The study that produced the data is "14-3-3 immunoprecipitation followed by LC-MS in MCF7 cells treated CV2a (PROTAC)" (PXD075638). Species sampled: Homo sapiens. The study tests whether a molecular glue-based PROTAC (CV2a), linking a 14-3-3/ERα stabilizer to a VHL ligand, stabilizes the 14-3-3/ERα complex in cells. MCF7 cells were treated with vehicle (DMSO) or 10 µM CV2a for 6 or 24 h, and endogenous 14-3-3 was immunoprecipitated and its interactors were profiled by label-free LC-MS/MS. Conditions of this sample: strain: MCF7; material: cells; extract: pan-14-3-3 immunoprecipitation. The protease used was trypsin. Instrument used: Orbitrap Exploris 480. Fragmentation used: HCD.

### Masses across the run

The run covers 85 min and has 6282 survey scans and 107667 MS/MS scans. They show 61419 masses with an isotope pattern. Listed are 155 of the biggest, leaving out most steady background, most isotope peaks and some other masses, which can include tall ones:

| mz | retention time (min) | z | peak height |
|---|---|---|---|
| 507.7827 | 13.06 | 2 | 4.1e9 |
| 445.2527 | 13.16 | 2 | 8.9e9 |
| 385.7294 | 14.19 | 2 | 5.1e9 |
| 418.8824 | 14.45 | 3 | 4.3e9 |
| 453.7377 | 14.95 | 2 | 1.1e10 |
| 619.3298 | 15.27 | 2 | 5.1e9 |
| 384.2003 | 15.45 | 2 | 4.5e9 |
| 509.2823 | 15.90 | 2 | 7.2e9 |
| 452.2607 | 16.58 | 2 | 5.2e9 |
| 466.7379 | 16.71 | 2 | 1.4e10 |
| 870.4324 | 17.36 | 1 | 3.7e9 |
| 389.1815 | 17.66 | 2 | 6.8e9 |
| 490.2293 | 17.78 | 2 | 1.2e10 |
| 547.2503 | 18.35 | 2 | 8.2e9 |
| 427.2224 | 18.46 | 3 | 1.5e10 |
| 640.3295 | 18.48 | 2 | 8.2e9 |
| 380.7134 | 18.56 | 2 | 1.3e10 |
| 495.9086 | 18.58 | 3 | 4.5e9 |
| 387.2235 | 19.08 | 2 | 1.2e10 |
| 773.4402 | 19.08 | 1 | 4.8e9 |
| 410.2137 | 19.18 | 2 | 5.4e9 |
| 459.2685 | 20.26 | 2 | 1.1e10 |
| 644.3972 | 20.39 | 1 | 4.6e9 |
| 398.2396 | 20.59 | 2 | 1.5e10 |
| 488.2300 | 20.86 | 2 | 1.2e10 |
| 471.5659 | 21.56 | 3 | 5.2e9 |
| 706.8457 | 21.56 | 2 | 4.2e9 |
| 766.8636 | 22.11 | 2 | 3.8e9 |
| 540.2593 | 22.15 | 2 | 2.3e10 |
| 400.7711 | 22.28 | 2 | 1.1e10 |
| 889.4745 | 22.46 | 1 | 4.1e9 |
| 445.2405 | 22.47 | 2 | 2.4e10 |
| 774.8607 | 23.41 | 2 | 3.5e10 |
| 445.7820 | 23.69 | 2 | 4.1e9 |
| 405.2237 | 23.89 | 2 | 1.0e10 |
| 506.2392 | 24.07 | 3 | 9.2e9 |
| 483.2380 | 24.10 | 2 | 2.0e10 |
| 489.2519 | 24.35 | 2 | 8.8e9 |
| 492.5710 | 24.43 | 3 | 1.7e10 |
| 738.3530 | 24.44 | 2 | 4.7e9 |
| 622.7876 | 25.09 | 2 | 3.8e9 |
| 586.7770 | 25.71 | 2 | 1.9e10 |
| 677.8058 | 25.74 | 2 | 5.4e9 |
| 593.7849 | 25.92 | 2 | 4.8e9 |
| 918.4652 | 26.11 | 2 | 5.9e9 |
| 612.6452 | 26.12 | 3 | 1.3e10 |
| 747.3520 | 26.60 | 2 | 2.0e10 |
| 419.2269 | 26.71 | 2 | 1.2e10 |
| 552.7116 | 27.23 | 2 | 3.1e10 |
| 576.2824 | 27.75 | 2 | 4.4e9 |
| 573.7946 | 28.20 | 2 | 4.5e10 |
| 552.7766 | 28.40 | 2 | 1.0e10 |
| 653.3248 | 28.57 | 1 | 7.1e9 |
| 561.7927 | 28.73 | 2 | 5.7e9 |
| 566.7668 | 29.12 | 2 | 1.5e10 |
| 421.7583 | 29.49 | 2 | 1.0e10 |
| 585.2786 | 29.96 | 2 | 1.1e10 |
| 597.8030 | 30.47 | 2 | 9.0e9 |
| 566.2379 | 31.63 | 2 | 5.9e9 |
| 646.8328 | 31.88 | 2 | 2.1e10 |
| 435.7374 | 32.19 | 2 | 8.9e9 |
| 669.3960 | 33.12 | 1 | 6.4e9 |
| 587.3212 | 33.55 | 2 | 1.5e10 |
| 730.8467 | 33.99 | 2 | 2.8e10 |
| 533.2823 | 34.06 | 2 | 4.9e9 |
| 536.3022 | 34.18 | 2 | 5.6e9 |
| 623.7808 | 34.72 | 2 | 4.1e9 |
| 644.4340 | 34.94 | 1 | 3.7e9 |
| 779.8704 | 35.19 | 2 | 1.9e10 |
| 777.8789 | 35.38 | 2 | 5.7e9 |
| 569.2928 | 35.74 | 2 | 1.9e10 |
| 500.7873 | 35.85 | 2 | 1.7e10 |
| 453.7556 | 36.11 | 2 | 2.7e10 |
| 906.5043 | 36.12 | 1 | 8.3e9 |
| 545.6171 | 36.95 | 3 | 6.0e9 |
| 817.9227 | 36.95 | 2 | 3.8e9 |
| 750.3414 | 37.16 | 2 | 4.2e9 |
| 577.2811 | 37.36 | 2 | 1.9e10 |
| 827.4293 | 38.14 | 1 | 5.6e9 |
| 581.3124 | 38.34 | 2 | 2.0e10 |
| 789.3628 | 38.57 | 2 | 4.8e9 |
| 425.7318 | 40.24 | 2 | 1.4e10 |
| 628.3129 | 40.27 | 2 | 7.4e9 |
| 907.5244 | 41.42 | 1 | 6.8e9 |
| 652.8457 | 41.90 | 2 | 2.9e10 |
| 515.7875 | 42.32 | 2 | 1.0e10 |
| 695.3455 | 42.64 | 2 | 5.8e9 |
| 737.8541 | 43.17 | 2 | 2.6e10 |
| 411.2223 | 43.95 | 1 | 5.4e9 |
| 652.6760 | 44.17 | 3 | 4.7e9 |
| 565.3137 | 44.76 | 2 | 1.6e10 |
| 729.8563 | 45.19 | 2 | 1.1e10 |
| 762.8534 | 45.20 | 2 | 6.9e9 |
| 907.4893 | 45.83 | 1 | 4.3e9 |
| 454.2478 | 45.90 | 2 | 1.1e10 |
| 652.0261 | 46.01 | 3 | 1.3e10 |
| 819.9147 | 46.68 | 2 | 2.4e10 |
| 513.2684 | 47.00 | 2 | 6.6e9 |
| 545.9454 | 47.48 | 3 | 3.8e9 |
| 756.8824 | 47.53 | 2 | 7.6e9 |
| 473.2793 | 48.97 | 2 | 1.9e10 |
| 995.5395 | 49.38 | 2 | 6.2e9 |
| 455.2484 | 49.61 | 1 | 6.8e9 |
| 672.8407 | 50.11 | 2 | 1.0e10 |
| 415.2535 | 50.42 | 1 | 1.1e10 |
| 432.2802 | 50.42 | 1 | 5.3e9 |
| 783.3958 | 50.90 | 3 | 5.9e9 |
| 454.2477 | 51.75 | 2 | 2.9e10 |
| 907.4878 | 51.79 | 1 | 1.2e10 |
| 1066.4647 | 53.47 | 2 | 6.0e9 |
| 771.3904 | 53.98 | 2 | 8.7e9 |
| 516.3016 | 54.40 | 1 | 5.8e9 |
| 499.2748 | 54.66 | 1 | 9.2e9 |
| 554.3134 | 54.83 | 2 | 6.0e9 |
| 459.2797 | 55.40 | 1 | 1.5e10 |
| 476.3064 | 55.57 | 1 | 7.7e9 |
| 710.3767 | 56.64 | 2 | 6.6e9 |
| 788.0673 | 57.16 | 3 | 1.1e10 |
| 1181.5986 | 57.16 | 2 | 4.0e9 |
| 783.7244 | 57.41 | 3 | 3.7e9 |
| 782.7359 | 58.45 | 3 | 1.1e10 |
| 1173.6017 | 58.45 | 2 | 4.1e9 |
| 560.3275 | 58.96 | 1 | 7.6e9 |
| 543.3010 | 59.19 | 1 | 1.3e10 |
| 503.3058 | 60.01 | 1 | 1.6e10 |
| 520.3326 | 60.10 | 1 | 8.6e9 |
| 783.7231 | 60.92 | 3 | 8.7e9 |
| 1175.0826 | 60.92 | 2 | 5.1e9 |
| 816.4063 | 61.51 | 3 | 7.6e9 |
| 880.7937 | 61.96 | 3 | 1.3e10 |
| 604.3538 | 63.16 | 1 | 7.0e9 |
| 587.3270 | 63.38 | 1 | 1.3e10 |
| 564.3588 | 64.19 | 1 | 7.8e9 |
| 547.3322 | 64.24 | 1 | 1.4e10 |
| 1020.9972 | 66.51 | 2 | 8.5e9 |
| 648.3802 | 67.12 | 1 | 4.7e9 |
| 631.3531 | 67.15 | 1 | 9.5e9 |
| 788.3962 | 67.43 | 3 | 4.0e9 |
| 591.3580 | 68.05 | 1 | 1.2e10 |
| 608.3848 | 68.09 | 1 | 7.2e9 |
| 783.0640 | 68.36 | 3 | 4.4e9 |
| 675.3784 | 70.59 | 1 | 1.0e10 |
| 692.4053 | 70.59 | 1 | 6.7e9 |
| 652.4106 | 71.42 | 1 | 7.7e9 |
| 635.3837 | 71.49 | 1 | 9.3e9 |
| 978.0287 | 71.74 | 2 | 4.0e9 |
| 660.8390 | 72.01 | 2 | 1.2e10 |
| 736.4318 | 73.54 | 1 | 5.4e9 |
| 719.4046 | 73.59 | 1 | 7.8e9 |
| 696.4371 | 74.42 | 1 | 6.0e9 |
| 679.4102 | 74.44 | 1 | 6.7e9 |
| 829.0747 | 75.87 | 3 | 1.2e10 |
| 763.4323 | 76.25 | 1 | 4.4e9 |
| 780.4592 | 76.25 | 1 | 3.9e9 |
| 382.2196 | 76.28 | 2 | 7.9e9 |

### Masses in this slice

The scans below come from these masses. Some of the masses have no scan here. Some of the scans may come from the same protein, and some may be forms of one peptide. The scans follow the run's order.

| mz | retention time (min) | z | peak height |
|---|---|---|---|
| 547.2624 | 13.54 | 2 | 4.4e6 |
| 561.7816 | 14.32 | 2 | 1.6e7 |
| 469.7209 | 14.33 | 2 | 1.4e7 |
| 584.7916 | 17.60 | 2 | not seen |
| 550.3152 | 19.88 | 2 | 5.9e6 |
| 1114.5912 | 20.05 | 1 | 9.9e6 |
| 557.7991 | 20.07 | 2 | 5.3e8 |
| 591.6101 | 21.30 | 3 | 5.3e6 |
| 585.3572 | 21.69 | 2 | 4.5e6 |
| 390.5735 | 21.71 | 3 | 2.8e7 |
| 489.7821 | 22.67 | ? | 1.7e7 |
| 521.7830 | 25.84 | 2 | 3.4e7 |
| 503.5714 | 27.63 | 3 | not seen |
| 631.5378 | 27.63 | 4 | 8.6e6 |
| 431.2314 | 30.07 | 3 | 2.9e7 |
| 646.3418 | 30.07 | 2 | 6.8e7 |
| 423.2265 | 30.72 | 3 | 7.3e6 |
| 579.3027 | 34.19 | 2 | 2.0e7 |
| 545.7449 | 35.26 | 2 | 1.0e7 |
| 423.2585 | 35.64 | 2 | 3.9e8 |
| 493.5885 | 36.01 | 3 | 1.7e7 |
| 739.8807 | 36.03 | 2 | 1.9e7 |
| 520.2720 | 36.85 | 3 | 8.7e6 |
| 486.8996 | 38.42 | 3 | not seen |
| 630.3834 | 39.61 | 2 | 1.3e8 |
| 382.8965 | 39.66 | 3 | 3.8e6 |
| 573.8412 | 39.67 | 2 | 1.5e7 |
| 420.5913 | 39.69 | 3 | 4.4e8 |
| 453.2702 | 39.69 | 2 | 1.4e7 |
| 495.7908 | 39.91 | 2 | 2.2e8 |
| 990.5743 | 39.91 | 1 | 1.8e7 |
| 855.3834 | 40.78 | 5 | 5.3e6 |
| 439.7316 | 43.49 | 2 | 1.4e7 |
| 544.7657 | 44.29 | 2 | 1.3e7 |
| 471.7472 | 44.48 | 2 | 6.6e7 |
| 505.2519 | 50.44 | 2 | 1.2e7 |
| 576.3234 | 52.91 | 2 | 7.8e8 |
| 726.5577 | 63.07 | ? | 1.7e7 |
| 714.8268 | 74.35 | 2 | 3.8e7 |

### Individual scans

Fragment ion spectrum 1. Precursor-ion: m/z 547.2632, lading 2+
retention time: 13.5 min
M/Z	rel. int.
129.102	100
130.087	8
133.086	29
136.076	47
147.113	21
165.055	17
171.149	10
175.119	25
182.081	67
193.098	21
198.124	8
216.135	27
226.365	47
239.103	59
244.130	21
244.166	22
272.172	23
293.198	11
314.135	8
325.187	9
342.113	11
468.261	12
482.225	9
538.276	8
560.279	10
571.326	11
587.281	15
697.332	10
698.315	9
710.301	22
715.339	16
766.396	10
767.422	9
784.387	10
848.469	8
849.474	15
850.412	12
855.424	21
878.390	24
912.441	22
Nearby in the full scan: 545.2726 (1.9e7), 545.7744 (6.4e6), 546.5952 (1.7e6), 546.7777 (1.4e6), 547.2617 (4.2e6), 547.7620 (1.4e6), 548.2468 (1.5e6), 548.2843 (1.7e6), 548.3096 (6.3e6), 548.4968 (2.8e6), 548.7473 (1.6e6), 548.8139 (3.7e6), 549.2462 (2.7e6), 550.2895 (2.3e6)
Hits:
1. SKPAPSESAGY: 0.99
Ion assignments: 182.081 y_1, 239.103 y_2, 710.301 y_7, 878.390 y_9, 216.135 b_2, 784.387 b_8, 855.424 b_9, 912.441 b_10, 198.124 b_2-H2O, 314.135 internal PSE, 482.225 internal PAPSE, 136.076 immonium Y

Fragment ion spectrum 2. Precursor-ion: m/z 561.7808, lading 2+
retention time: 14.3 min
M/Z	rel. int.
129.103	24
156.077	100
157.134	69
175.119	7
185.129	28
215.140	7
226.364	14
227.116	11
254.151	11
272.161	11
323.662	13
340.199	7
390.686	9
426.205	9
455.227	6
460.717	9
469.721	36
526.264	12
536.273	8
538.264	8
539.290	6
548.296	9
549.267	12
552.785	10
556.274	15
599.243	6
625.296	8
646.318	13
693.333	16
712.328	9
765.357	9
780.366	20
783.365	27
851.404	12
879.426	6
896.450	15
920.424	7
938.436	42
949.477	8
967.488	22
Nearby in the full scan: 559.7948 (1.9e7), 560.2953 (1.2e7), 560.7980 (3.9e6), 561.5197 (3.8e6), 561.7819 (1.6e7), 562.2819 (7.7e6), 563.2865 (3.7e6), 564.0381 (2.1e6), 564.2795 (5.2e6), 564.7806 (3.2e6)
Hits:
1. ALSASHTDLAH: 0.99
Ion assignments: 156.077 y_1, 227.116 y_2, 340.199 y_3, 455.227 y_4, 556.274 y_5, 693.333 y_6, 780.366 y_7, 390.686 y_7++, 851.404 y_8, 426.205 y_8++, 938.436 y_9, 469.721 y_9++, 526.264 y_10++, 185.129 b_2, 272.161 b_3, 783.365 b_8, 896.450 b_9, 967.488 b_10, 538.264 y_5-H2O, 920.424 y_9-H2O, 460.717 y_9-H2O++, 254.151 b_3-H2O, 765.357 b_8-H2O, 949.477 b_10-H2O, 157.134 a_2

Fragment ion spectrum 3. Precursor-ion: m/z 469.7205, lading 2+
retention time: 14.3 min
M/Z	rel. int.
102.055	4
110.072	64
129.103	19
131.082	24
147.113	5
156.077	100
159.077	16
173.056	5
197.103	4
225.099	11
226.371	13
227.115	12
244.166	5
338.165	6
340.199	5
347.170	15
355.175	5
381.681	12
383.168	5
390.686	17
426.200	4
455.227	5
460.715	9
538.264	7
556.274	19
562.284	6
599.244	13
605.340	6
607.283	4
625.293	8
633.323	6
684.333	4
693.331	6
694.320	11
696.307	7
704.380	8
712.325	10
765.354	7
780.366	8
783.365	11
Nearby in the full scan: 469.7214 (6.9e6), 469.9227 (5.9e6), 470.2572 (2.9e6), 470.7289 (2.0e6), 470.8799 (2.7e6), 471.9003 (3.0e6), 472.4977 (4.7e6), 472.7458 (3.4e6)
Compared with scan 2, the neutral mass is about 184.12 Da lighter. The two peak together, so the shorter may have broken off the longer in the ion source. The peaks in common include that scan's y_1, y_2, y_3, y_4, y_5, y_6, y_7 and y_7++. Moved by the same mass: that scan's b_8 to 599.244 (b_6 here), b_9 to 712.325 (b_7 here), b_10 to 783.365 (b_8 here).
Hits:
1. SASHTDLAH: 0.99
Ion assignments: 156.077 y_1, 227.115 y_2, 340.199 y_3, 455.227 y_4, 556.274 y_5, 693.331 y_6, 347.170 y_6++, 780.366 y_7, 390.686 y_7++, 159.077 b_2, 383.168 b_4, 599.244 b_6, 712.325 b_7, 783.365 b_8, 538.264 y_5-H2O, 338.165 y_6-H2O++, 381.681 y_7-H2O++, 694.320 b_7-H2O, 765.354 b_8-H2O, 131.082 a_2, 355.175 a_4, 684.333 a_7, 460.715 p-H2O++, 197.103 internal SH-CO, 225.099 internal SH, 110.072 immonium H

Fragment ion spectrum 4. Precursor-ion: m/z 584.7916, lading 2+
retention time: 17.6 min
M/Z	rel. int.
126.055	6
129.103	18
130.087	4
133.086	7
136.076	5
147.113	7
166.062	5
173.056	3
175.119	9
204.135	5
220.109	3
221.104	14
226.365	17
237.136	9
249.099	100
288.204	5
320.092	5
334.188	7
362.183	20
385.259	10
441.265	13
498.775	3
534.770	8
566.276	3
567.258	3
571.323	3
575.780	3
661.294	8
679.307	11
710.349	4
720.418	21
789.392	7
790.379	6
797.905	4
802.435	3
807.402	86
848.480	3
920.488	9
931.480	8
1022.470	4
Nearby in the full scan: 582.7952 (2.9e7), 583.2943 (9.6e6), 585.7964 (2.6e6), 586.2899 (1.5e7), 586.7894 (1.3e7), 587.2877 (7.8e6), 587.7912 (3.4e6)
Hits:
1. (-17.03)-QHIPYREDK: 0.99
Ion assignments: 147.113 y_1, 710.349 y_5, 807.402 y_6, 920.488 y_7, 249.099 b_2, 362.183 b_3, 1022.470 b_8, 129.103 y_1-H2O, 130.087 y_1-NH3, 789.392 y_6-H2O, 790.379 y_6-NH3, 221.104 a_2, 334.188 a_3, 661.294 internal PYRED, 136.076 immonium Y

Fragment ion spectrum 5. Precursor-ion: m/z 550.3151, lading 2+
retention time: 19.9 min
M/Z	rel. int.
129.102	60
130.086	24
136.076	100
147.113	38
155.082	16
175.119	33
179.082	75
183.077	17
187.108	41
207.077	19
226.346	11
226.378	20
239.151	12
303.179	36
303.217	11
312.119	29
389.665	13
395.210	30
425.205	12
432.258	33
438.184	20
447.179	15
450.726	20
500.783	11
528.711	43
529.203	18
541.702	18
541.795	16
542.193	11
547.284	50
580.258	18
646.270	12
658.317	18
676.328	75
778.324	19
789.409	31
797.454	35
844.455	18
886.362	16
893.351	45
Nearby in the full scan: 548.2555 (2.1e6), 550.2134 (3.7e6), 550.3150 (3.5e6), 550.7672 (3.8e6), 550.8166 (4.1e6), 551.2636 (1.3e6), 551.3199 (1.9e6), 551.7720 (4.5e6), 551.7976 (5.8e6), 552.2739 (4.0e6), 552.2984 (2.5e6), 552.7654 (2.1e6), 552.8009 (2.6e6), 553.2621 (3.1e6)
Hits:
1. VRDLLAEQR: 0.90
Ion assignments: 175.119 y_1, 303.179 y_2, 844.455 y_7, 500.783 y_8++, 797.454 b_7, 239.151 b_2-NH3

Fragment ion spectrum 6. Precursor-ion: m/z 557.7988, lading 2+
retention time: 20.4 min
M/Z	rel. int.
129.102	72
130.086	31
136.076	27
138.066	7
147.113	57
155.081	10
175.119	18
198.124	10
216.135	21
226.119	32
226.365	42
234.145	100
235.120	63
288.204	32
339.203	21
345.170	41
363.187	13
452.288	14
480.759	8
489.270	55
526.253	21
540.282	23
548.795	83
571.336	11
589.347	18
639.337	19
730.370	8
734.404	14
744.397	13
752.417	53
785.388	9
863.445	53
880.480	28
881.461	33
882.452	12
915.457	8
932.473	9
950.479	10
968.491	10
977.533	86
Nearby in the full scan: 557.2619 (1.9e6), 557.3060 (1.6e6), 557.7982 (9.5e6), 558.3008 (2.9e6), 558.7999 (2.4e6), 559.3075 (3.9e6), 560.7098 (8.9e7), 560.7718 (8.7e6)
Hits:
1. HPQLLYESK: 0.99
Ion assignments: 147.113 y_1, 234.145 y_2, 363.187 y_3, 526.253 y_4, 639.337 y_5, 880.480 y_7, 977.533 y_8, 489.270 y_8++, 235.120 b_2, 589.347 b_5, 752.417 b_6, 881.461 b_7, 968.491 b_8, 129.102 y_1-H2O, 130.086 y_1-NH3, 216.135 y_2-H2O, 480.759 y_8-NH3++, 345.170 b_3-H2O, 571.336 b_5-H2O, 734.404 b_6-H2O, 863.445 b_7-H2O, 950.479 b_8-H2O, 548.795 p-H2O++, 198.124 internal PQ-CO, 226.119 internal PQ, 339.203 internal PQL, 452.288 internal PQLL, 744.397 internal PQLLYE, 136.076 immonium Y

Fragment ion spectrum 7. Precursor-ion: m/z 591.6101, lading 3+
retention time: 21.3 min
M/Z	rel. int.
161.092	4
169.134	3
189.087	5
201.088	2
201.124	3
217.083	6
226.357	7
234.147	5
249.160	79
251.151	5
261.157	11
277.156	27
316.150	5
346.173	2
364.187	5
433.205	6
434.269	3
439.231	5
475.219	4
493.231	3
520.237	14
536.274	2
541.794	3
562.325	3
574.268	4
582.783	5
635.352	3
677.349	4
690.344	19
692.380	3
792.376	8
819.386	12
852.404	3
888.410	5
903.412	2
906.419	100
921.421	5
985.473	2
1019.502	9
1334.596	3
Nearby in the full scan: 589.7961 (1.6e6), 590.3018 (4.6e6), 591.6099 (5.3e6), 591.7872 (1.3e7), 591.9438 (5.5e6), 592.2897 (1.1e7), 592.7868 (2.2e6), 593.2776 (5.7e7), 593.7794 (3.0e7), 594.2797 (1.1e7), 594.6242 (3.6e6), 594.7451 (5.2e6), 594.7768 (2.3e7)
Hits:
1. STLHPVGC(+57.02)EDDQSLSK: 0.90
Ion assignments: 234.147 y_2, 434.269 y_4, 562.325 y_5, 677.349 y_6, 792.376 y_7, 921.421 y_8, 1334.596 y_12, 189.087 b_2, 439.231 b_4, 635.352 b_6, 692.380 b_7, 852.404 b_8, 903.412 y_8-H2O, 161.092 a_2
Probable second peptide in the scan: YLSEVASGDNK, 2+, precursor 591.79. Ions: 261.157 y_2, 277.156 b_2, 364.187 b_3, 433.205 y_4, 493.231 b_4, 520.237 y_5, 690.344 y_7, 819.386 y_8, 906.419 y_9, 1019.502 y_10

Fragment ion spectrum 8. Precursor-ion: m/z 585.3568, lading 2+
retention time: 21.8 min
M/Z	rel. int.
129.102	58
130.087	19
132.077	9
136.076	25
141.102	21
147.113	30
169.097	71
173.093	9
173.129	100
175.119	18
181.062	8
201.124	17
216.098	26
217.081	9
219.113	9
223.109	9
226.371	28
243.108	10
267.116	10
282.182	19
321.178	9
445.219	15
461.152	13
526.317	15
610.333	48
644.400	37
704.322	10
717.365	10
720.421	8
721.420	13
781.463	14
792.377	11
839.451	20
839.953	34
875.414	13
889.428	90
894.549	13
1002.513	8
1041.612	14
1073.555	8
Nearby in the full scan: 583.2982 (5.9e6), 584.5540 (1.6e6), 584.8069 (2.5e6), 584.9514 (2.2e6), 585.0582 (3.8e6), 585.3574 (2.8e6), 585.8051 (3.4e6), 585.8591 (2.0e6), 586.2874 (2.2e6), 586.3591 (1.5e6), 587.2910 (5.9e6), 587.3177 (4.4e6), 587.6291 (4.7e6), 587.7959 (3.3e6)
Hits:
1. KFLHPLLSSK: 0.99
Ion assignments: 147.113 y_1, 321.178 y_3, 644.400 y_6, 781.463 y_7, 894.549 y_8, 1041.612 y_9, 526.317 b_4, 129.102 y_1-H2O, 130.087 y_1-NH3

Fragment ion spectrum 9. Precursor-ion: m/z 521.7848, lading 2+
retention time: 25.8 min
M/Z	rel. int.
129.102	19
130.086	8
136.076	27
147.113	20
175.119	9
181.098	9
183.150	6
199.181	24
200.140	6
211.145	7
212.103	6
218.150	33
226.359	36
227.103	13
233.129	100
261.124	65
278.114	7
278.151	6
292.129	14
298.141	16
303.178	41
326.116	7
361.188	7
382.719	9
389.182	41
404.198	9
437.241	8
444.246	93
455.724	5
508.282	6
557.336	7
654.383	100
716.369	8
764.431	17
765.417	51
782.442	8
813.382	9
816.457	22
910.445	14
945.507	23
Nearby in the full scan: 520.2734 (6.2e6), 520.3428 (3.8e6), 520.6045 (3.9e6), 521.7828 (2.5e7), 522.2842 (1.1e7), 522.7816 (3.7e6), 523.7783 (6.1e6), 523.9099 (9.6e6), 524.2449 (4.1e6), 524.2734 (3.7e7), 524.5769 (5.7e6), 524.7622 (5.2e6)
Hits:
1. PYQPLPEAK: 0.99
Ion assignments: 147.113 y_1, 218.150 y_2, 444.246 y_4, 557.336 y_5, 654.383 y_6, 782.442 y_7, 945.507 y_8, 261.124 b_2, 389.182 b_3, 129.102 y_1-H2O, 130.086 y_1-NH3, 200.140 y_2-H2O, 764.431 y_7-H2O, 765.417 y_7-NH3, 382.719 y_7-H2O++, 233.129 a_2, 361.188 a_3, 183.150 internal PL-CO, 211.145 internal PL, 227.103 internal PE, 292.129 internal YQ, 298.141 internal PEA, 437.241 internal PLPE, 136.076 immonium Y

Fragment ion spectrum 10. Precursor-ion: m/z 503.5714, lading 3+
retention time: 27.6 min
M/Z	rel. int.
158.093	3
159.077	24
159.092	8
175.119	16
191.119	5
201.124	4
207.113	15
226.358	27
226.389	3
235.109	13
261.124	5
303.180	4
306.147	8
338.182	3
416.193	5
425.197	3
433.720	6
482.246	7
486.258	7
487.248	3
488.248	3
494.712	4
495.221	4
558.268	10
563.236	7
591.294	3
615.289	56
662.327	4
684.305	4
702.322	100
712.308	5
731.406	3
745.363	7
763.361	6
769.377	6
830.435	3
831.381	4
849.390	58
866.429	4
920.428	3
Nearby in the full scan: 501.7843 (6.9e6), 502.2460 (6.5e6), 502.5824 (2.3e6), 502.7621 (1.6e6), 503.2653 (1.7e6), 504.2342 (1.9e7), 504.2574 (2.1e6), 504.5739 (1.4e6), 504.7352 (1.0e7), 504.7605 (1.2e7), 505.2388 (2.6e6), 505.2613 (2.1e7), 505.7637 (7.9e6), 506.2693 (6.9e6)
Hits:
1. WTEEPPPSLHC(+57.02)R: 0.90
Ion assignments: 175.119 y_1, 769.377 y_6, 866.429 y_7, 433.720 y_7++, 482.246 y_8++, 158.093 y_1-NH3, 159.092 immonium W
Probable second peptide in the scan: SAFSGGYYR, 2+, precursor 504.23. Ions: 159.077 b_2, 306.147 b_3, 338.182 y_2, 558.268 y_4, 615.289 y_5, 702.322 y_6, 849.390 y_7, 920.428 y_8

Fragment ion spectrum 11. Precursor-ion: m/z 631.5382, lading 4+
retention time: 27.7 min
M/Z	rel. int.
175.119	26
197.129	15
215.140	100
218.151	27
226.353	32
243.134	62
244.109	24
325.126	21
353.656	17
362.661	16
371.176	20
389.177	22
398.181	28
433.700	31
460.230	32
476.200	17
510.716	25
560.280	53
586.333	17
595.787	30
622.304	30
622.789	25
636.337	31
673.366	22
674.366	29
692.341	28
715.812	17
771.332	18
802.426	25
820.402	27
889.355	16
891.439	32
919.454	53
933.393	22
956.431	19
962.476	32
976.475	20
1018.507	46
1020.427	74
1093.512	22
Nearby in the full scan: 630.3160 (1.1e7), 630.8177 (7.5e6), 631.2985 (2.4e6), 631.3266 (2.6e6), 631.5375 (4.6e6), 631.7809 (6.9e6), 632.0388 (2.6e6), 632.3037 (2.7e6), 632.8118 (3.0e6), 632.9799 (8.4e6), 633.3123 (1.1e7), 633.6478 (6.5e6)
Hits:
1. HSGGHFTAAVQAMDC(+57.02)ETHSPQVR: 0.90
Ion assignments: 175.119 y_1, 586.333 y_5, 715.812 y_12++, 476.200 b_5, 362.661 b_7++, 398.181 b_8++, 433.700 b_9++, 1093.512 b_11, 771.332 y_13-NH3++, 353.656 b_7-H2O++, 389.177 b_8-H2O++
Probable second peptide in the scan: APMAAQGMVETR, 2+, precursor 631.30. Ions: 371.176 b_4, 692.341 y_6, 820.402 y_7, 891.439 y_8, 962.476 y_9

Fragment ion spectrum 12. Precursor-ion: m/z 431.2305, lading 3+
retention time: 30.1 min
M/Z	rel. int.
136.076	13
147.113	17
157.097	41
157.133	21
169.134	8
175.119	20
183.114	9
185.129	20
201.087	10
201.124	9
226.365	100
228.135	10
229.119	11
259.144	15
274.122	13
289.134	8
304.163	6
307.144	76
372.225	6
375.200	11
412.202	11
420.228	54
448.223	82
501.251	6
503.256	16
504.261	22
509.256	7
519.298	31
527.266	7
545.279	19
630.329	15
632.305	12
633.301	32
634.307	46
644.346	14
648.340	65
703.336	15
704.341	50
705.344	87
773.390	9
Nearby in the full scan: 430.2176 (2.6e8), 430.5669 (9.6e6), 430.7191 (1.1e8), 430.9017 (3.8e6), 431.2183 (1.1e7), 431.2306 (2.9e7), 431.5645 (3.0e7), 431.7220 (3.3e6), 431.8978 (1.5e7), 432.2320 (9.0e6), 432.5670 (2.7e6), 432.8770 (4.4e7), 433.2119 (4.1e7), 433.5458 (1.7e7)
Hits:
1. KMSTPVEVLC(+57.02)K: 0.99
Ion assignments: 147.113 y_1, 307.144 y_2, 420.228 y_3, 519.298 y_4, 648.340 y_5, 448.223 b_4, 545.279 b_5, 644.346 b_6, 773.390 b_7, 289.134 y_2-H2O, 630.329 y_5-H2O, 527.266 b_5-H2O

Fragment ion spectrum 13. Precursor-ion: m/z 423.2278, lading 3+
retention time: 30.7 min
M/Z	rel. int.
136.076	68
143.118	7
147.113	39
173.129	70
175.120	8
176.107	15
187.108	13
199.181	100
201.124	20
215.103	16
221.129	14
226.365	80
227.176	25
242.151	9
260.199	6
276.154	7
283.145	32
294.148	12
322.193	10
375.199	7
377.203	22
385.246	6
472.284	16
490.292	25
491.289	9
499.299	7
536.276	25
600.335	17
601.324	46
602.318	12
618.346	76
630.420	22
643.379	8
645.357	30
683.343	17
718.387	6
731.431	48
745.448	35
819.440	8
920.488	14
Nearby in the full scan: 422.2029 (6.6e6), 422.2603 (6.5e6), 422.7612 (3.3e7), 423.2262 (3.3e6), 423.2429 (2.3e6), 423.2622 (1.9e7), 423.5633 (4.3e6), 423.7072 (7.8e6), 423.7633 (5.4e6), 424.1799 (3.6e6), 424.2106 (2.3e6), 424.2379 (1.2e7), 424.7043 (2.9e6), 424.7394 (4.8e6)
Hits:
1. FTVTTGHYTIK: 0.99
Ion assignments: 147.113 y_1, 260.199 y_2, 718.387 y_6, 819.440 y_7, 920.488 y_8, 221.129 a_2, 136.076 immonium Y

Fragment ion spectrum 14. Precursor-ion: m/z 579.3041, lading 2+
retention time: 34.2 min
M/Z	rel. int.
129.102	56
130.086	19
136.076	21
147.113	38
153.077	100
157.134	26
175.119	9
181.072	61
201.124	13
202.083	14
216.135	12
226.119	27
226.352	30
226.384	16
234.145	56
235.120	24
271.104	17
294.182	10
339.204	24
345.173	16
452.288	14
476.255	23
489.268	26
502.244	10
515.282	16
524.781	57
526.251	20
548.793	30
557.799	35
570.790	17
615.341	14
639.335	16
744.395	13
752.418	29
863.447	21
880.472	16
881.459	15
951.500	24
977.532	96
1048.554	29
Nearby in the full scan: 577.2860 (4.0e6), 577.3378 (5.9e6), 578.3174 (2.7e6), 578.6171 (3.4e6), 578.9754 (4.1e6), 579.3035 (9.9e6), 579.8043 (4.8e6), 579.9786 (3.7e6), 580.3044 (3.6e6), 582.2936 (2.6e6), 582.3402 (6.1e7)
Compared with scan 6, this peptide measures about 43.01 Da heavier. Shared peaks include scan 6's y_1, y_2, y_4, y_5, y_7, y_8 and y_8++.
Hits:
1. (+43.01)-HPQLLYESK: 0.90
Ion assignments: 147.113 y_1, 234.145 y_2, 526.251 y_4, 639.335 y_5, 752.418 y_6, 880.472 y_7, 977.532 y_8, 489.268 y_8++, 181.072 b_1, 129.102 y_1-H2O, 130.086 y_1-NH3, 216.135 y_2-H2O, 863.447 y_7-NH3, 502.244 b_4-NH3, 153.077 a_1, 570.790 p-NH3++, 226.119 internal PQ, 339.204 internal PQL, 452.288 internal PQLL, 744.395 internal PQLLYE, 136.076 immonium Y

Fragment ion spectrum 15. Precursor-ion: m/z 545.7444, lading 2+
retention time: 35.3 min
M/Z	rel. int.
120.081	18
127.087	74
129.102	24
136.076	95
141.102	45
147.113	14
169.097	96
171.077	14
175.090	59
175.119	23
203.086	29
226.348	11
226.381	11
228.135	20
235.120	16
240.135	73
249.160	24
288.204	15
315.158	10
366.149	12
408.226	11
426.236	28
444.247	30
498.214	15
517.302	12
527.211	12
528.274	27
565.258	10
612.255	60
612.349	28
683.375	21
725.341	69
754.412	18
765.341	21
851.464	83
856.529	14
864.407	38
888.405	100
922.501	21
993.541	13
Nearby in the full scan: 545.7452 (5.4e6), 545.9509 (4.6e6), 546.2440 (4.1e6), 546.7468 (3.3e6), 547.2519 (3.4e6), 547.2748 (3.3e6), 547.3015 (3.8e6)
Hits:
1. AMYLNYC(+57.02)R: 0.99
Ion assignments: 175.119 y_1, 498.214 y_3, 612.255 y_4, 725.341 y_5, 888.405 y_6, 203.086 b_2, 366.149 b_3, 175.090 a_2, 136.076 immonium Y

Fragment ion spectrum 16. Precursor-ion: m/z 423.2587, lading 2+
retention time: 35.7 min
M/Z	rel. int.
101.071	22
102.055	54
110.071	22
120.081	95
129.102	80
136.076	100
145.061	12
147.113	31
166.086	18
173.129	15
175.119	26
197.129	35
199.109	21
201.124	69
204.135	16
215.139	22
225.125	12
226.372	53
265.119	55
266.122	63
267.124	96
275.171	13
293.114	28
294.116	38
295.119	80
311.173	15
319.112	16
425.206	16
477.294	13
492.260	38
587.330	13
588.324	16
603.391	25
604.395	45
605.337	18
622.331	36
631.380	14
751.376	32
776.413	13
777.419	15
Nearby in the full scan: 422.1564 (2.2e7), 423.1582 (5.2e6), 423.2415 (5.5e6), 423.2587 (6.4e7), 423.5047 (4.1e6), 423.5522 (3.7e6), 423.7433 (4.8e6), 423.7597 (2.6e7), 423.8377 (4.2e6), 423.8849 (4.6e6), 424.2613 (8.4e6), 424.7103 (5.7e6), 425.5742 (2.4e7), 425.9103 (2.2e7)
Hits: not identified

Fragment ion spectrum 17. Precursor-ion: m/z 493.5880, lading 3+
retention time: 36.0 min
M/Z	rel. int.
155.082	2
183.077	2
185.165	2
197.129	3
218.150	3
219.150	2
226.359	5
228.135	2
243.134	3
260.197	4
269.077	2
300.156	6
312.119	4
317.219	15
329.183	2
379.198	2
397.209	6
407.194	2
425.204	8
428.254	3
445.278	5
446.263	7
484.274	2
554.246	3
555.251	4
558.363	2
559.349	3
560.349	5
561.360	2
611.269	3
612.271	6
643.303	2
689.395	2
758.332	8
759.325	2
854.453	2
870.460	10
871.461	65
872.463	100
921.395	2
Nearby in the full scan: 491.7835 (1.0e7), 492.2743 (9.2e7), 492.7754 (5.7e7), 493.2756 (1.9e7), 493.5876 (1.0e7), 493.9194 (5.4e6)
Hits:
1. EREIDDYIVQAK: 0.90
Ion assignments: 218.150 y_2, 445.278 y_4, 558.363 y_5, 643.303 b_5, 758.332 b_6, 921.395 b_7, 329.183 y_3-NH3, 428.254 y_4-NH3

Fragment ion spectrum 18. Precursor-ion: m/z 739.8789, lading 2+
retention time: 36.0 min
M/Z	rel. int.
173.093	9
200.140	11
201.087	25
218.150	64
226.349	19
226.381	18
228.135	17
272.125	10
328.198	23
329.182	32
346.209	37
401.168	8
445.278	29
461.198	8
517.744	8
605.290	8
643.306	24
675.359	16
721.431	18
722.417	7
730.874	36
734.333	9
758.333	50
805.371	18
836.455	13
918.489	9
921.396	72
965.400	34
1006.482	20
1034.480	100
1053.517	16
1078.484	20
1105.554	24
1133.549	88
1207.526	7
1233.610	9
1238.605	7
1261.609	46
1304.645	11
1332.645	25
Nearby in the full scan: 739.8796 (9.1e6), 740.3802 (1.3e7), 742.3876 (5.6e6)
Same neutral mass as scan 17, at another charge and at about the same time. Shared peaks include scan 17's b_5, b_6, b_7, y_2 and y_4.
Hits:
1. EREIDDYIVQAK: 0.99
Ion assignments: 218.150 y_2, 346.209 y_3, 445.278 y_4, 721.431 y_6, 836.455 y_7, 675.359 y_11++, 643.306 b_5, 758.333 b_6, 921.396 b_7, 461.198 b_7++, 1034.480 b_8, 517.744 b_8++, 1133.549 b_9, 1261.609 b_10, 1332.645 b_11, 200.140 y_2-H2O, 328.198 y_3-H2O, 329.182 y_3-NH3, 1006.482 a_8, 1105.554 a_9, 1233.610 a_10, 1304.645 a_11, 730.874 p-H2O++, 228.135 internal VQ

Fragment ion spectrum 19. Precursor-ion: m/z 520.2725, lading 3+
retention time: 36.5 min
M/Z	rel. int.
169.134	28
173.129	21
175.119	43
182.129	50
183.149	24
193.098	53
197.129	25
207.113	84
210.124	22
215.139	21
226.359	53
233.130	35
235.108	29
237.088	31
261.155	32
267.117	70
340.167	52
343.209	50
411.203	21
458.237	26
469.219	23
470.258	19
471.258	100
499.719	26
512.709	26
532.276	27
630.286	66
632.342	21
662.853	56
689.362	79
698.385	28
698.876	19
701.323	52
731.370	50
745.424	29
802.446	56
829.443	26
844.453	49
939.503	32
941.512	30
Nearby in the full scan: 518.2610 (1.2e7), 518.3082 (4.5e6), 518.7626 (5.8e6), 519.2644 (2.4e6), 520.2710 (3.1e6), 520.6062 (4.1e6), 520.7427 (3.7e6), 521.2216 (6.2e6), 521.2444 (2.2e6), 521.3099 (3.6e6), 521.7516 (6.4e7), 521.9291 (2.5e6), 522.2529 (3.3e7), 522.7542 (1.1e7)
Hits:
1. YASINAHLGIEQSR: 0.90
Ion assignments: 175.119 y_1, 632.342 y_5, 689.362 y_6, 802.446 y_7, 939.503 y_8, 470.258 y_8++, 662.853 y_12++, 235.108 b_2, 207.113 a_2

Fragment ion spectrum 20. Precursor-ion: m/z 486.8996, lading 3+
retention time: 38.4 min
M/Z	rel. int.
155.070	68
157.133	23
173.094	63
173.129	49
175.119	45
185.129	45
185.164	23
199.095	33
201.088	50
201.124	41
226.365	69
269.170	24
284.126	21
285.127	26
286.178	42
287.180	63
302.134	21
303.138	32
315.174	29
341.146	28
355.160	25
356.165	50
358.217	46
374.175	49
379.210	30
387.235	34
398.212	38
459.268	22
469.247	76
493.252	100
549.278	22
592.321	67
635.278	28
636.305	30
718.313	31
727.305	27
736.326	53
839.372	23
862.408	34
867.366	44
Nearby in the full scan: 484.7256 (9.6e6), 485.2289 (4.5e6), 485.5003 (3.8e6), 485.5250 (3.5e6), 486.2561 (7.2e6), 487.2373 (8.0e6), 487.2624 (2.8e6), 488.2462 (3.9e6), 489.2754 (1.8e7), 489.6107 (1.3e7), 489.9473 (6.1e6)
Hits:
1. ERGYETMVNFGR: 0.99
Ion assignments: 175.119 y_1, 379.210 y_3, 493.252 y_4, 592.321 y_5, 635.278 b_5, 736.326 b_6, 867.366 b_7, 718.313 b_6-H2O, 315.174 a_3, 839.372 a_7

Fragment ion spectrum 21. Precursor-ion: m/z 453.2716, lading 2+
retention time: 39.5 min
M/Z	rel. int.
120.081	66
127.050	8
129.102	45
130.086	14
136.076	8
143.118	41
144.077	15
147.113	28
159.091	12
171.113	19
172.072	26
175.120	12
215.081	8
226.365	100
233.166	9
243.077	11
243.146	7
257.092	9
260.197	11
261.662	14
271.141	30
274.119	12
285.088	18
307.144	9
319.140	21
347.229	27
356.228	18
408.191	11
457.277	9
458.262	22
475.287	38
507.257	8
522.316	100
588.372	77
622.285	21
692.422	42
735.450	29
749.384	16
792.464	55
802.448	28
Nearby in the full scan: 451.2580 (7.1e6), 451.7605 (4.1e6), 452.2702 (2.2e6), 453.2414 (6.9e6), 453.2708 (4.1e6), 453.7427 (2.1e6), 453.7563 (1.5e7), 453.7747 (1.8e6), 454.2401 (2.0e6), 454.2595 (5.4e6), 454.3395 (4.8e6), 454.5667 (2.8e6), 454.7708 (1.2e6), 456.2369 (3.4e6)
Hits:
1. GGVGIPHIR: 0.95
Ion assignments: 175.120 y_1, 522.316 y_4, 261.662 y_4++, 692.422 y_6, 271.141 b_4, 243.146 a_4

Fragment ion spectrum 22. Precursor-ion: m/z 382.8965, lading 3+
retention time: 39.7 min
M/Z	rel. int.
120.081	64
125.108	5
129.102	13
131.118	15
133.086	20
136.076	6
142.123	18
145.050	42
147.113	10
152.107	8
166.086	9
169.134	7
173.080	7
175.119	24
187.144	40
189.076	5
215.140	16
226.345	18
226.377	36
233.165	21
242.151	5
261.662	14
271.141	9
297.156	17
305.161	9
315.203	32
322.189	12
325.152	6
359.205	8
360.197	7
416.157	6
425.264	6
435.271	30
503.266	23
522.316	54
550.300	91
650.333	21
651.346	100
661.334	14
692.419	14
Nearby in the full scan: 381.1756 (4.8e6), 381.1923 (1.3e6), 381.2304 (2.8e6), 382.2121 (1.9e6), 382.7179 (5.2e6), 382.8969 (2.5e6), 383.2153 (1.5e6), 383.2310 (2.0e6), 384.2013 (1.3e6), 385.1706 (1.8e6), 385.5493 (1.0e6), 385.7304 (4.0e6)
Relative to scan 21, the neutral mass is about 241.14 Da heavier. The peaks in common include that scan's y_1, y_4, y_4++ and y_6.
Hits:
1. LQGGVGIPHIR: 0.85
Ion assignments: 175.119 y_1, 425.264 y_3, 522.316 y_4, 261.662 y_4++, 692.419 y_6, 242.151 b_2

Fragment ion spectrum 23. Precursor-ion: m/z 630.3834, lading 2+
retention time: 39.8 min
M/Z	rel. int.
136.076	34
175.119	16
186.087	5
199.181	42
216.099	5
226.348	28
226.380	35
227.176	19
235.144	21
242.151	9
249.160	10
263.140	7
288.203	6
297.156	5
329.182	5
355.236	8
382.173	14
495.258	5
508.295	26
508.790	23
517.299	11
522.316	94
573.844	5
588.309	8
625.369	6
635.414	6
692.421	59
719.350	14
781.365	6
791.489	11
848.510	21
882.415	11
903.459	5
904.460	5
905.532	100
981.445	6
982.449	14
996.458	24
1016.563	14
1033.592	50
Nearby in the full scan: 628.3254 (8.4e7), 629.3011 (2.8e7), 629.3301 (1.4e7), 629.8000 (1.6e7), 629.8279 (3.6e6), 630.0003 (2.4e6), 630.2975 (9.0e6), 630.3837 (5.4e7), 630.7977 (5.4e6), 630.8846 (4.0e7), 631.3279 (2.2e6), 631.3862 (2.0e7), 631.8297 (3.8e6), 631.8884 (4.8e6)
Against scan 22, the neutral mass is about 113.08 Da heavier. Recurring here: scan 22's y_1, y_4 and y_6. Shifted by that mass: that scan's b_2 to 355.236 (b_3 here).
Hits:
1. ILQGGVGIPHIR: 0.99
Ion assignments: 175.119 y_1, 288.203 y_2, 522.316 y_4, 692.421 y_6, 791.489 y_7, 848.510 y_8, 905.532 y_9, 1033.592 y_10, 517.299 y_10++, 573.844 y_11++, 227.176 b_2, 355.236 b_3, 625.369 b_7, 1016.563 y_10-NH3, 508.790 y_10-NH3++, 199.181 a_2, 186.087 internal QG, 242.151 internal LQ

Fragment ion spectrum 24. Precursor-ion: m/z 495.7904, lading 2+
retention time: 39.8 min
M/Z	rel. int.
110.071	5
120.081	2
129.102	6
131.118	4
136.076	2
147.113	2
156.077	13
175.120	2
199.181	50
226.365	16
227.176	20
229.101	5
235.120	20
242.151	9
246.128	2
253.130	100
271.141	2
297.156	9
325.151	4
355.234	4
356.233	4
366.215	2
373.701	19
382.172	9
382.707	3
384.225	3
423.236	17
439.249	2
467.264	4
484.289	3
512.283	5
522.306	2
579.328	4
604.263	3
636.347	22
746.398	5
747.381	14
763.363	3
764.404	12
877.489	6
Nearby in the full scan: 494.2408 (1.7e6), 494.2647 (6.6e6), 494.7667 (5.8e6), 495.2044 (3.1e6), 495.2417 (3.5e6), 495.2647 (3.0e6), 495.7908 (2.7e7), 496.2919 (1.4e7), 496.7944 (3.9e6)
Relative to scan 23, this peptide measures about 269.19 Da lighter. Shared peaks include that scan's b_2 and b_3. Moved by the same mass: that scan's y_4 to 253.130 (y_2 here), y_6 to 423.236 (y_4 here), y_7 to 522.306 (y_5 here), y_8 to 579.328 (y_6 here), y_9 to 636.347 (y_7 here).
Hits:
1. ILQGGVGIPH: 0.99
Ion assignments: 156.077 y_1, 253.130 y_2, 366.215 y_3, 423.236 y_4, 522.306 y_5, 579.328 y_6, 636.347 y_7, 764.404 y_8, 382.707 y_8++, 877.489 y_9, 439.249 y_9++, 227.176 b_2, 355.234 b_3, 235.120 y_2-H2O, 747.381 y_8-NH3, 199.181 a_2, 242.151 internal LQ, 271.141 internal GGVG, 110.071 immonium H

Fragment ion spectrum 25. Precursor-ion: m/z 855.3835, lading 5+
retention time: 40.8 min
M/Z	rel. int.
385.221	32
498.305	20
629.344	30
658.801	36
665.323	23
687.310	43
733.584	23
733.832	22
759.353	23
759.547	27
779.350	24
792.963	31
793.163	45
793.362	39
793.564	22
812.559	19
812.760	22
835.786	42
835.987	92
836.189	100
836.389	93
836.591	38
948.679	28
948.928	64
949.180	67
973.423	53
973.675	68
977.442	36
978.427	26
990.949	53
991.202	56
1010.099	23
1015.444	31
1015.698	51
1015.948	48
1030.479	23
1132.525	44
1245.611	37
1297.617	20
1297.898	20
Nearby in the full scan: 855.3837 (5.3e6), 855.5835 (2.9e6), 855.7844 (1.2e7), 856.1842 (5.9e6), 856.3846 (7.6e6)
Hits:
1. SKPAPSESAGYGIPLKDGDEKTDEEAEGPYS(+79.97)DNEMLTHK: 0.55
Ion assignments: 385.221 y_3, 498.305 y_4, 629.344 y_5, 1010.099 y_26+++, 1132.525 b_12, 1245.611 b_13, 658.801 y_11-H3PO4++, 687.310 y_12-H3PO4++, 835.786 p-H3PO4^5, 835.987 p-H3PO4^5 isotope, 836.189 p-H3PO4^5 2nd isotope, 836.389 p-H3PO4^5 3rd isotope

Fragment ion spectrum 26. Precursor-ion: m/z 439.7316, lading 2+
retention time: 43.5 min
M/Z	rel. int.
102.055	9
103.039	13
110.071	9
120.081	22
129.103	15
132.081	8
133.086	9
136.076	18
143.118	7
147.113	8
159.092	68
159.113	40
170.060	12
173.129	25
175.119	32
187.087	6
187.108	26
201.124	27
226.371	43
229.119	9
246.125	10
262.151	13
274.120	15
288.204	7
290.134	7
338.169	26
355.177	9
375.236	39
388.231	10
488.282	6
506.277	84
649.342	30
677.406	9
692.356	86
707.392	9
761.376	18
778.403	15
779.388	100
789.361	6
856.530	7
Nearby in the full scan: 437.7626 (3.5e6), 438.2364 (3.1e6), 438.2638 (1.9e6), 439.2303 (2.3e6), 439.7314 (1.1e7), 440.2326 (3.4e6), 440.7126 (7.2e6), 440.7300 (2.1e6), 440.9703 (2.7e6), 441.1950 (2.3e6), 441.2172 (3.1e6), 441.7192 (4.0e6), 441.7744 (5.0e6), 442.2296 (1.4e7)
Hits:
1. VSWMISR: 0.99
Ion assignments: 175.119 y_1, 262.151 y_2, 375.236 y_3, 506.277 y_4, 692.356 y_5, 779.388 y_6, 187.108 b_2, 338.169 y_5-NH3++, 761.376 y_6-H2O, 355.177 b_3-H2O, 159.113 a_2, 173.129 internal IS-CO, 201.124 internal IS, 246.125 internal SW-CO, 274.120 internal SW, 159.092 immonium W

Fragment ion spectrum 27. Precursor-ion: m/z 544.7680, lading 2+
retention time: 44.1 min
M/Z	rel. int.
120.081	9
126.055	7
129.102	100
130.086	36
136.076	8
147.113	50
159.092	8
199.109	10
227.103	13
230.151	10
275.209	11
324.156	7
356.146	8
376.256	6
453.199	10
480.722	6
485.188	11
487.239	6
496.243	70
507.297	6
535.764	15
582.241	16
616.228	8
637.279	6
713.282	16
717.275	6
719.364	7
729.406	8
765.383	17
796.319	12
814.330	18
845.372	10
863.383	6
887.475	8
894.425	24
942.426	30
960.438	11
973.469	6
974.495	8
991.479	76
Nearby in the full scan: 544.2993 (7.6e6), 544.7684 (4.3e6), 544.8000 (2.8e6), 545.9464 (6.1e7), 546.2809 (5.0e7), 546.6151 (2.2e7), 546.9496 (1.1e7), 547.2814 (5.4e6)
Hits:
1. PPEEEMTKK: 0.99
Ion assignments: 147.113 y_1, 275.209 y_2, 376.256 y_3, 507.297 y_4, 765.383 y_6, 894.425 y_7, 991.479 y_8, 496.243 y_8++, 324.156 b_3, 453.199 b_4, 582.241 b_5, 713.282 b_6, 814.330 b_7, 942.426 b_8, 129.102 y_1-H2O, 130.086 y_1-NH3, 973.469 y_8-H2O, 487.239 y_8-H2O++, 796.319 b_7-H2O, 535.764 p-H2O++, 199.109 internal PE-CO, 227.103 internal PE, 230.151 internal TK, 356.146 internal PEE, 485.188 internal PEEE, 616.228 internal PEEEM, 717.275 internal PEEEMT

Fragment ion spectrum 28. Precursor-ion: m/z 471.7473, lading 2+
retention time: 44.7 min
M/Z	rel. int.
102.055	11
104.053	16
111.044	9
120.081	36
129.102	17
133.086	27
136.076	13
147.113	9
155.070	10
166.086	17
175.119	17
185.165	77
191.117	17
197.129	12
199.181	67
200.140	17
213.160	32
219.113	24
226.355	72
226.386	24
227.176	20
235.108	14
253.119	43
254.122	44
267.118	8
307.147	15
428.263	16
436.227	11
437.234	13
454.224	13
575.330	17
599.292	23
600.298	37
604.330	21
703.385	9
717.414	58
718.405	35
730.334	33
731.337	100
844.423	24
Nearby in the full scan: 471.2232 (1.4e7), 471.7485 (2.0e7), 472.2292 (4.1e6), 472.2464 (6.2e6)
Hits:
1. VLMYFNR: 0.55
Ion assignments: 175.119 y_1, 436.227 y_3, 599.292 y_4, 730.334 y_5, 213.160 b_2, 185.165 a_2, 104.053 immonium M, 120.081 immonium F, 136.076 immonium Y

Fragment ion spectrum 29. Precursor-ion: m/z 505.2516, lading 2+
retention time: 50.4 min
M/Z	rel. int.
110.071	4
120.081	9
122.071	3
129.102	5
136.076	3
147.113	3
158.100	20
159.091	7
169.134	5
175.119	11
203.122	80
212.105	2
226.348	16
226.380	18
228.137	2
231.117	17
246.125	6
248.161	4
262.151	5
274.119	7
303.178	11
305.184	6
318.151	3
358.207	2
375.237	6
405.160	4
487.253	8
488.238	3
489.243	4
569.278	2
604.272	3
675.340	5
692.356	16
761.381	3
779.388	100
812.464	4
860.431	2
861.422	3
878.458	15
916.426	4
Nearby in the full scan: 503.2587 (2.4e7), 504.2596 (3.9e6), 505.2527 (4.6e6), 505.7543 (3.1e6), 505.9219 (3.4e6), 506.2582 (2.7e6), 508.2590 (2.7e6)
Compared with scan 26, this peptide measures about 131.04 Da heavier. Shared peaks include that scan's y_1, y_2, y_3, y_5 and y_6. Shifted by that mass: scan 26's b_2 to 318.151 (b_3 here).
Hits:
1. MVSWMISR: 0.99
Ion assignments: 175.119 y_1, 262.151 y_2, 375.237 y_3, 692.356 y_5, 779.388 y_6, 878.458 y_7, 231.117 b_2, 318.151 b_3, 358.207 y_3-NH3, 761.381 y_6-H2O, 203.122 a_2, 246.125 internal SW-CO, 274.119 internal SW, 405.160 internal SWM, 159.091 immonium W

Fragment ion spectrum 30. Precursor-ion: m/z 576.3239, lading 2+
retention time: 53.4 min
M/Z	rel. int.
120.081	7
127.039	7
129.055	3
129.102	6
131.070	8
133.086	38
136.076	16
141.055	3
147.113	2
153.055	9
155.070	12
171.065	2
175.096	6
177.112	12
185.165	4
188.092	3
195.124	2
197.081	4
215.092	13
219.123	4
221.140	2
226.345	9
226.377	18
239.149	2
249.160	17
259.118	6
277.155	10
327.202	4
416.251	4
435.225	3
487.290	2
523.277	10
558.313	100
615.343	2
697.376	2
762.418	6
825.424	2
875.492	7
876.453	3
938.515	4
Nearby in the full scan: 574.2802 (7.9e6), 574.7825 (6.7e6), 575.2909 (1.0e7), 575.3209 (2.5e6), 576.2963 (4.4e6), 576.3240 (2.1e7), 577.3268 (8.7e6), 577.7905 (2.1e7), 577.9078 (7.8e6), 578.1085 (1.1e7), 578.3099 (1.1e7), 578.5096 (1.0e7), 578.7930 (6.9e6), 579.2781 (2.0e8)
Hits:
1. LYLFQAPTAK: 0.90
Ion assignments: 147.113 y_1, 416.251 y_4, 487.290 y_5, 615.343 y_6, 762.418 y_7, 875.492 y_8, 277.155 b_2, 129.102 y_1-H2O, 249.160 a_2, 120.081 immonium F, 136.076 immonium Y

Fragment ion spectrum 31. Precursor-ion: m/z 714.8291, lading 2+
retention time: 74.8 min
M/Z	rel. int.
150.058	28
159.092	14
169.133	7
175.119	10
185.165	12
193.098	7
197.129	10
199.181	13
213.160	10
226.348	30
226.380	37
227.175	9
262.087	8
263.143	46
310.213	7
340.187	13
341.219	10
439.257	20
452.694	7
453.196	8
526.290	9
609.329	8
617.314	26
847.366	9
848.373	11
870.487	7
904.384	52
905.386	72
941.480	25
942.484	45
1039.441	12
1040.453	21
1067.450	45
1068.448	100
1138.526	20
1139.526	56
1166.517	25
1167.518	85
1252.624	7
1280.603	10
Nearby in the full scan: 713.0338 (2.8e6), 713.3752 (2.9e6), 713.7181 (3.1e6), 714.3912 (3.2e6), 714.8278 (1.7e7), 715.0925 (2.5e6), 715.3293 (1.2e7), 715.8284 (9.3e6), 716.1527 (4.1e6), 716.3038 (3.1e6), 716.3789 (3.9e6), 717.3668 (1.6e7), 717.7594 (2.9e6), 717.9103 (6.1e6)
Hits:
1. RDDMESLGYVLM: 0.85
Ion assignments: 150.058 y_1, 263.143 y_2, 847.366 b_7, 904.384 b_8, 452.694 b_8++, 1067.450 b_9, 1166.517 b_10, 1139.526 y_10-H2O, 1138.526 a_10

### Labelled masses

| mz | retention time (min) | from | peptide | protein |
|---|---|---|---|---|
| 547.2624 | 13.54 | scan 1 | SKPAPSESAGY | REEP3 |
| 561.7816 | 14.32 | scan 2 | ALSASHTDLAH | KLC1 (or a close relative) |
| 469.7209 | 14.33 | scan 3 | SASHTDLAH | KLC1 (or a close relative) |
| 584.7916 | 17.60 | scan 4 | (-17.03)-QHIPYREDK | CSNK1A1 (or a close relative) |
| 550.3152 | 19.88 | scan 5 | VRDLLAEQR | THEM6 |
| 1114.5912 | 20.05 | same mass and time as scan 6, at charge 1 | HPQLLYESK | CSNK1A1 (or a close relative) |
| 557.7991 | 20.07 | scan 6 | HPQLLYESK | CSNK1A1 (or a close relative) |
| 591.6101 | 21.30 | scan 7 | STLHPVGC(+57.02)EDDQSLSK | FLCN |
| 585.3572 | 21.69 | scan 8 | KFLHPLLSSK | REEP3 |
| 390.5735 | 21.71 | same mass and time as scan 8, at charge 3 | KFLHPLLSSK | REEP3 |
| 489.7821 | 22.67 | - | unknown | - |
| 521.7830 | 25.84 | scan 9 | PYQPLPEAK | REEP3 |
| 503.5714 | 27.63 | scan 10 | WTEEPPPSLHC(+57.02)R | TRAPPC10 |
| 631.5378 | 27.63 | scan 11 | HSGGHFTAAVQAMDC(+57.02)ETHSPQVR | DYRK1A |
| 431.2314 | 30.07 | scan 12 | KMSTPVEVLC(+57.02)K | CSNK1A1 (or a close relative) |
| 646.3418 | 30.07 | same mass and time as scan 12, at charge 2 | KMSTPVEVLC(+57.02)K | CSNK1A1 (or a close relative) |
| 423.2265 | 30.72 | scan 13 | FTVTTGHYTIK | TRAPPC10 |
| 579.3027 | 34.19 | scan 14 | (+43.01)-HPQLLYESK | CSNK1A1 (or a close relative) |
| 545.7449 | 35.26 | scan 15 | AMYLNYC(+57.02)R | CSNK1A1 (or a close relative) |
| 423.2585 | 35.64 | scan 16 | unknown | - |
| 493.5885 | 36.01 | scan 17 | EREIDDYIVQAK | REEP3 |
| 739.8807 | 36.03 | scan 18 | EREIDDYIVQAK | REEP3 |
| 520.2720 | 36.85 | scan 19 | YASINAHLGIEQSR | CSNK1A1 (or a close relative) |
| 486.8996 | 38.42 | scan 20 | ERGYETMVNFGR | REEP3 |
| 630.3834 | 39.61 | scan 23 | ILQGGVGIPHIR | CSNK1A1 |
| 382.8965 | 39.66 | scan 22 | LQGGVGIPHIR | CSNK1A1 |
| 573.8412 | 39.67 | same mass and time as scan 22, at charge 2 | LQGGVGIPHIR | CSNK1A1 |
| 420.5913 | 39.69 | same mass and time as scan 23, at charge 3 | ILQGGVGIPHIR | CSNK1A1 |
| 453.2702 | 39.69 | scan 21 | GGVGIPHIR | CSNK1A1 |
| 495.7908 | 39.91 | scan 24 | ILQGGVGIPH | CSNK1A1 (or a close relative) |
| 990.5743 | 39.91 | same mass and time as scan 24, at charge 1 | ILQGGVGIPH | CSNK1A1 (or a close relative) |
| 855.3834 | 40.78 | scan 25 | SKPAPSESAGYGIPLKDGDEKTDEEAEGPYS(+79.97)DNEMLTHK (uncertain) | REEP3, if the peptide is right |
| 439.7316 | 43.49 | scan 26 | VSWMISR | REEP3 |
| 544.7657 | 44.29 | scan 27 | PPEEEMTKK | - |
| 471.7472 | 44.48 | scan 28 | VLMYFNR (uncertain) | CSNK1A1, if the peptide is right |
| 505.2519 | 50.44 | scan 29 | MVSWMISR | REEP3 |
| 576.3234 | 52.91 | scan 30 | LYLFQAPTAK | PSD4 |
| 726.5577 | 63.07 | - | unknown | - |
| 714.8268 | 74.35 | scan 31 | RDDMESLGYVLM | CSNK1A1 |

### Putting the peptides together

- Scans 1, 8, 9, 17, 18, 20, 26 and 29: 7 peptides of Receptor expression-enhancing protein 3 (REEP3, Q6NUK4). These scans cover residues 1-8, 90-123, 169-177 and 180-190 of its 255 residues. Scan 25 may belong here too.
- Scans 2 and 3: 2 peptides of Isoform N of Kinesin light chain 1 (KLC1, Q07866-6). These scans cover residues 618-628 of its 628 residues. Each could also come from a close relative.
- Scans 4, 6, 12, 14, 15, 19, 21, 22, 23, 24 and 31: 10 peptides of Casein kinase I isoform alpha (CSNK1A1, P48729). These scans cover residues 54-62, 66-77, 171-179, 187-212, 240-250 and 257-264 of its 337 residues. 6 of the peptides could also come from a close relative. Scan 28 may belong here too.
- Scans 10 and 13: 2 peptides of Trafficking protein particle complex subunit 10 (TRAPPC10, P48553). These scans cover residues 806-816 and 1015-1026 of its 1259 residues.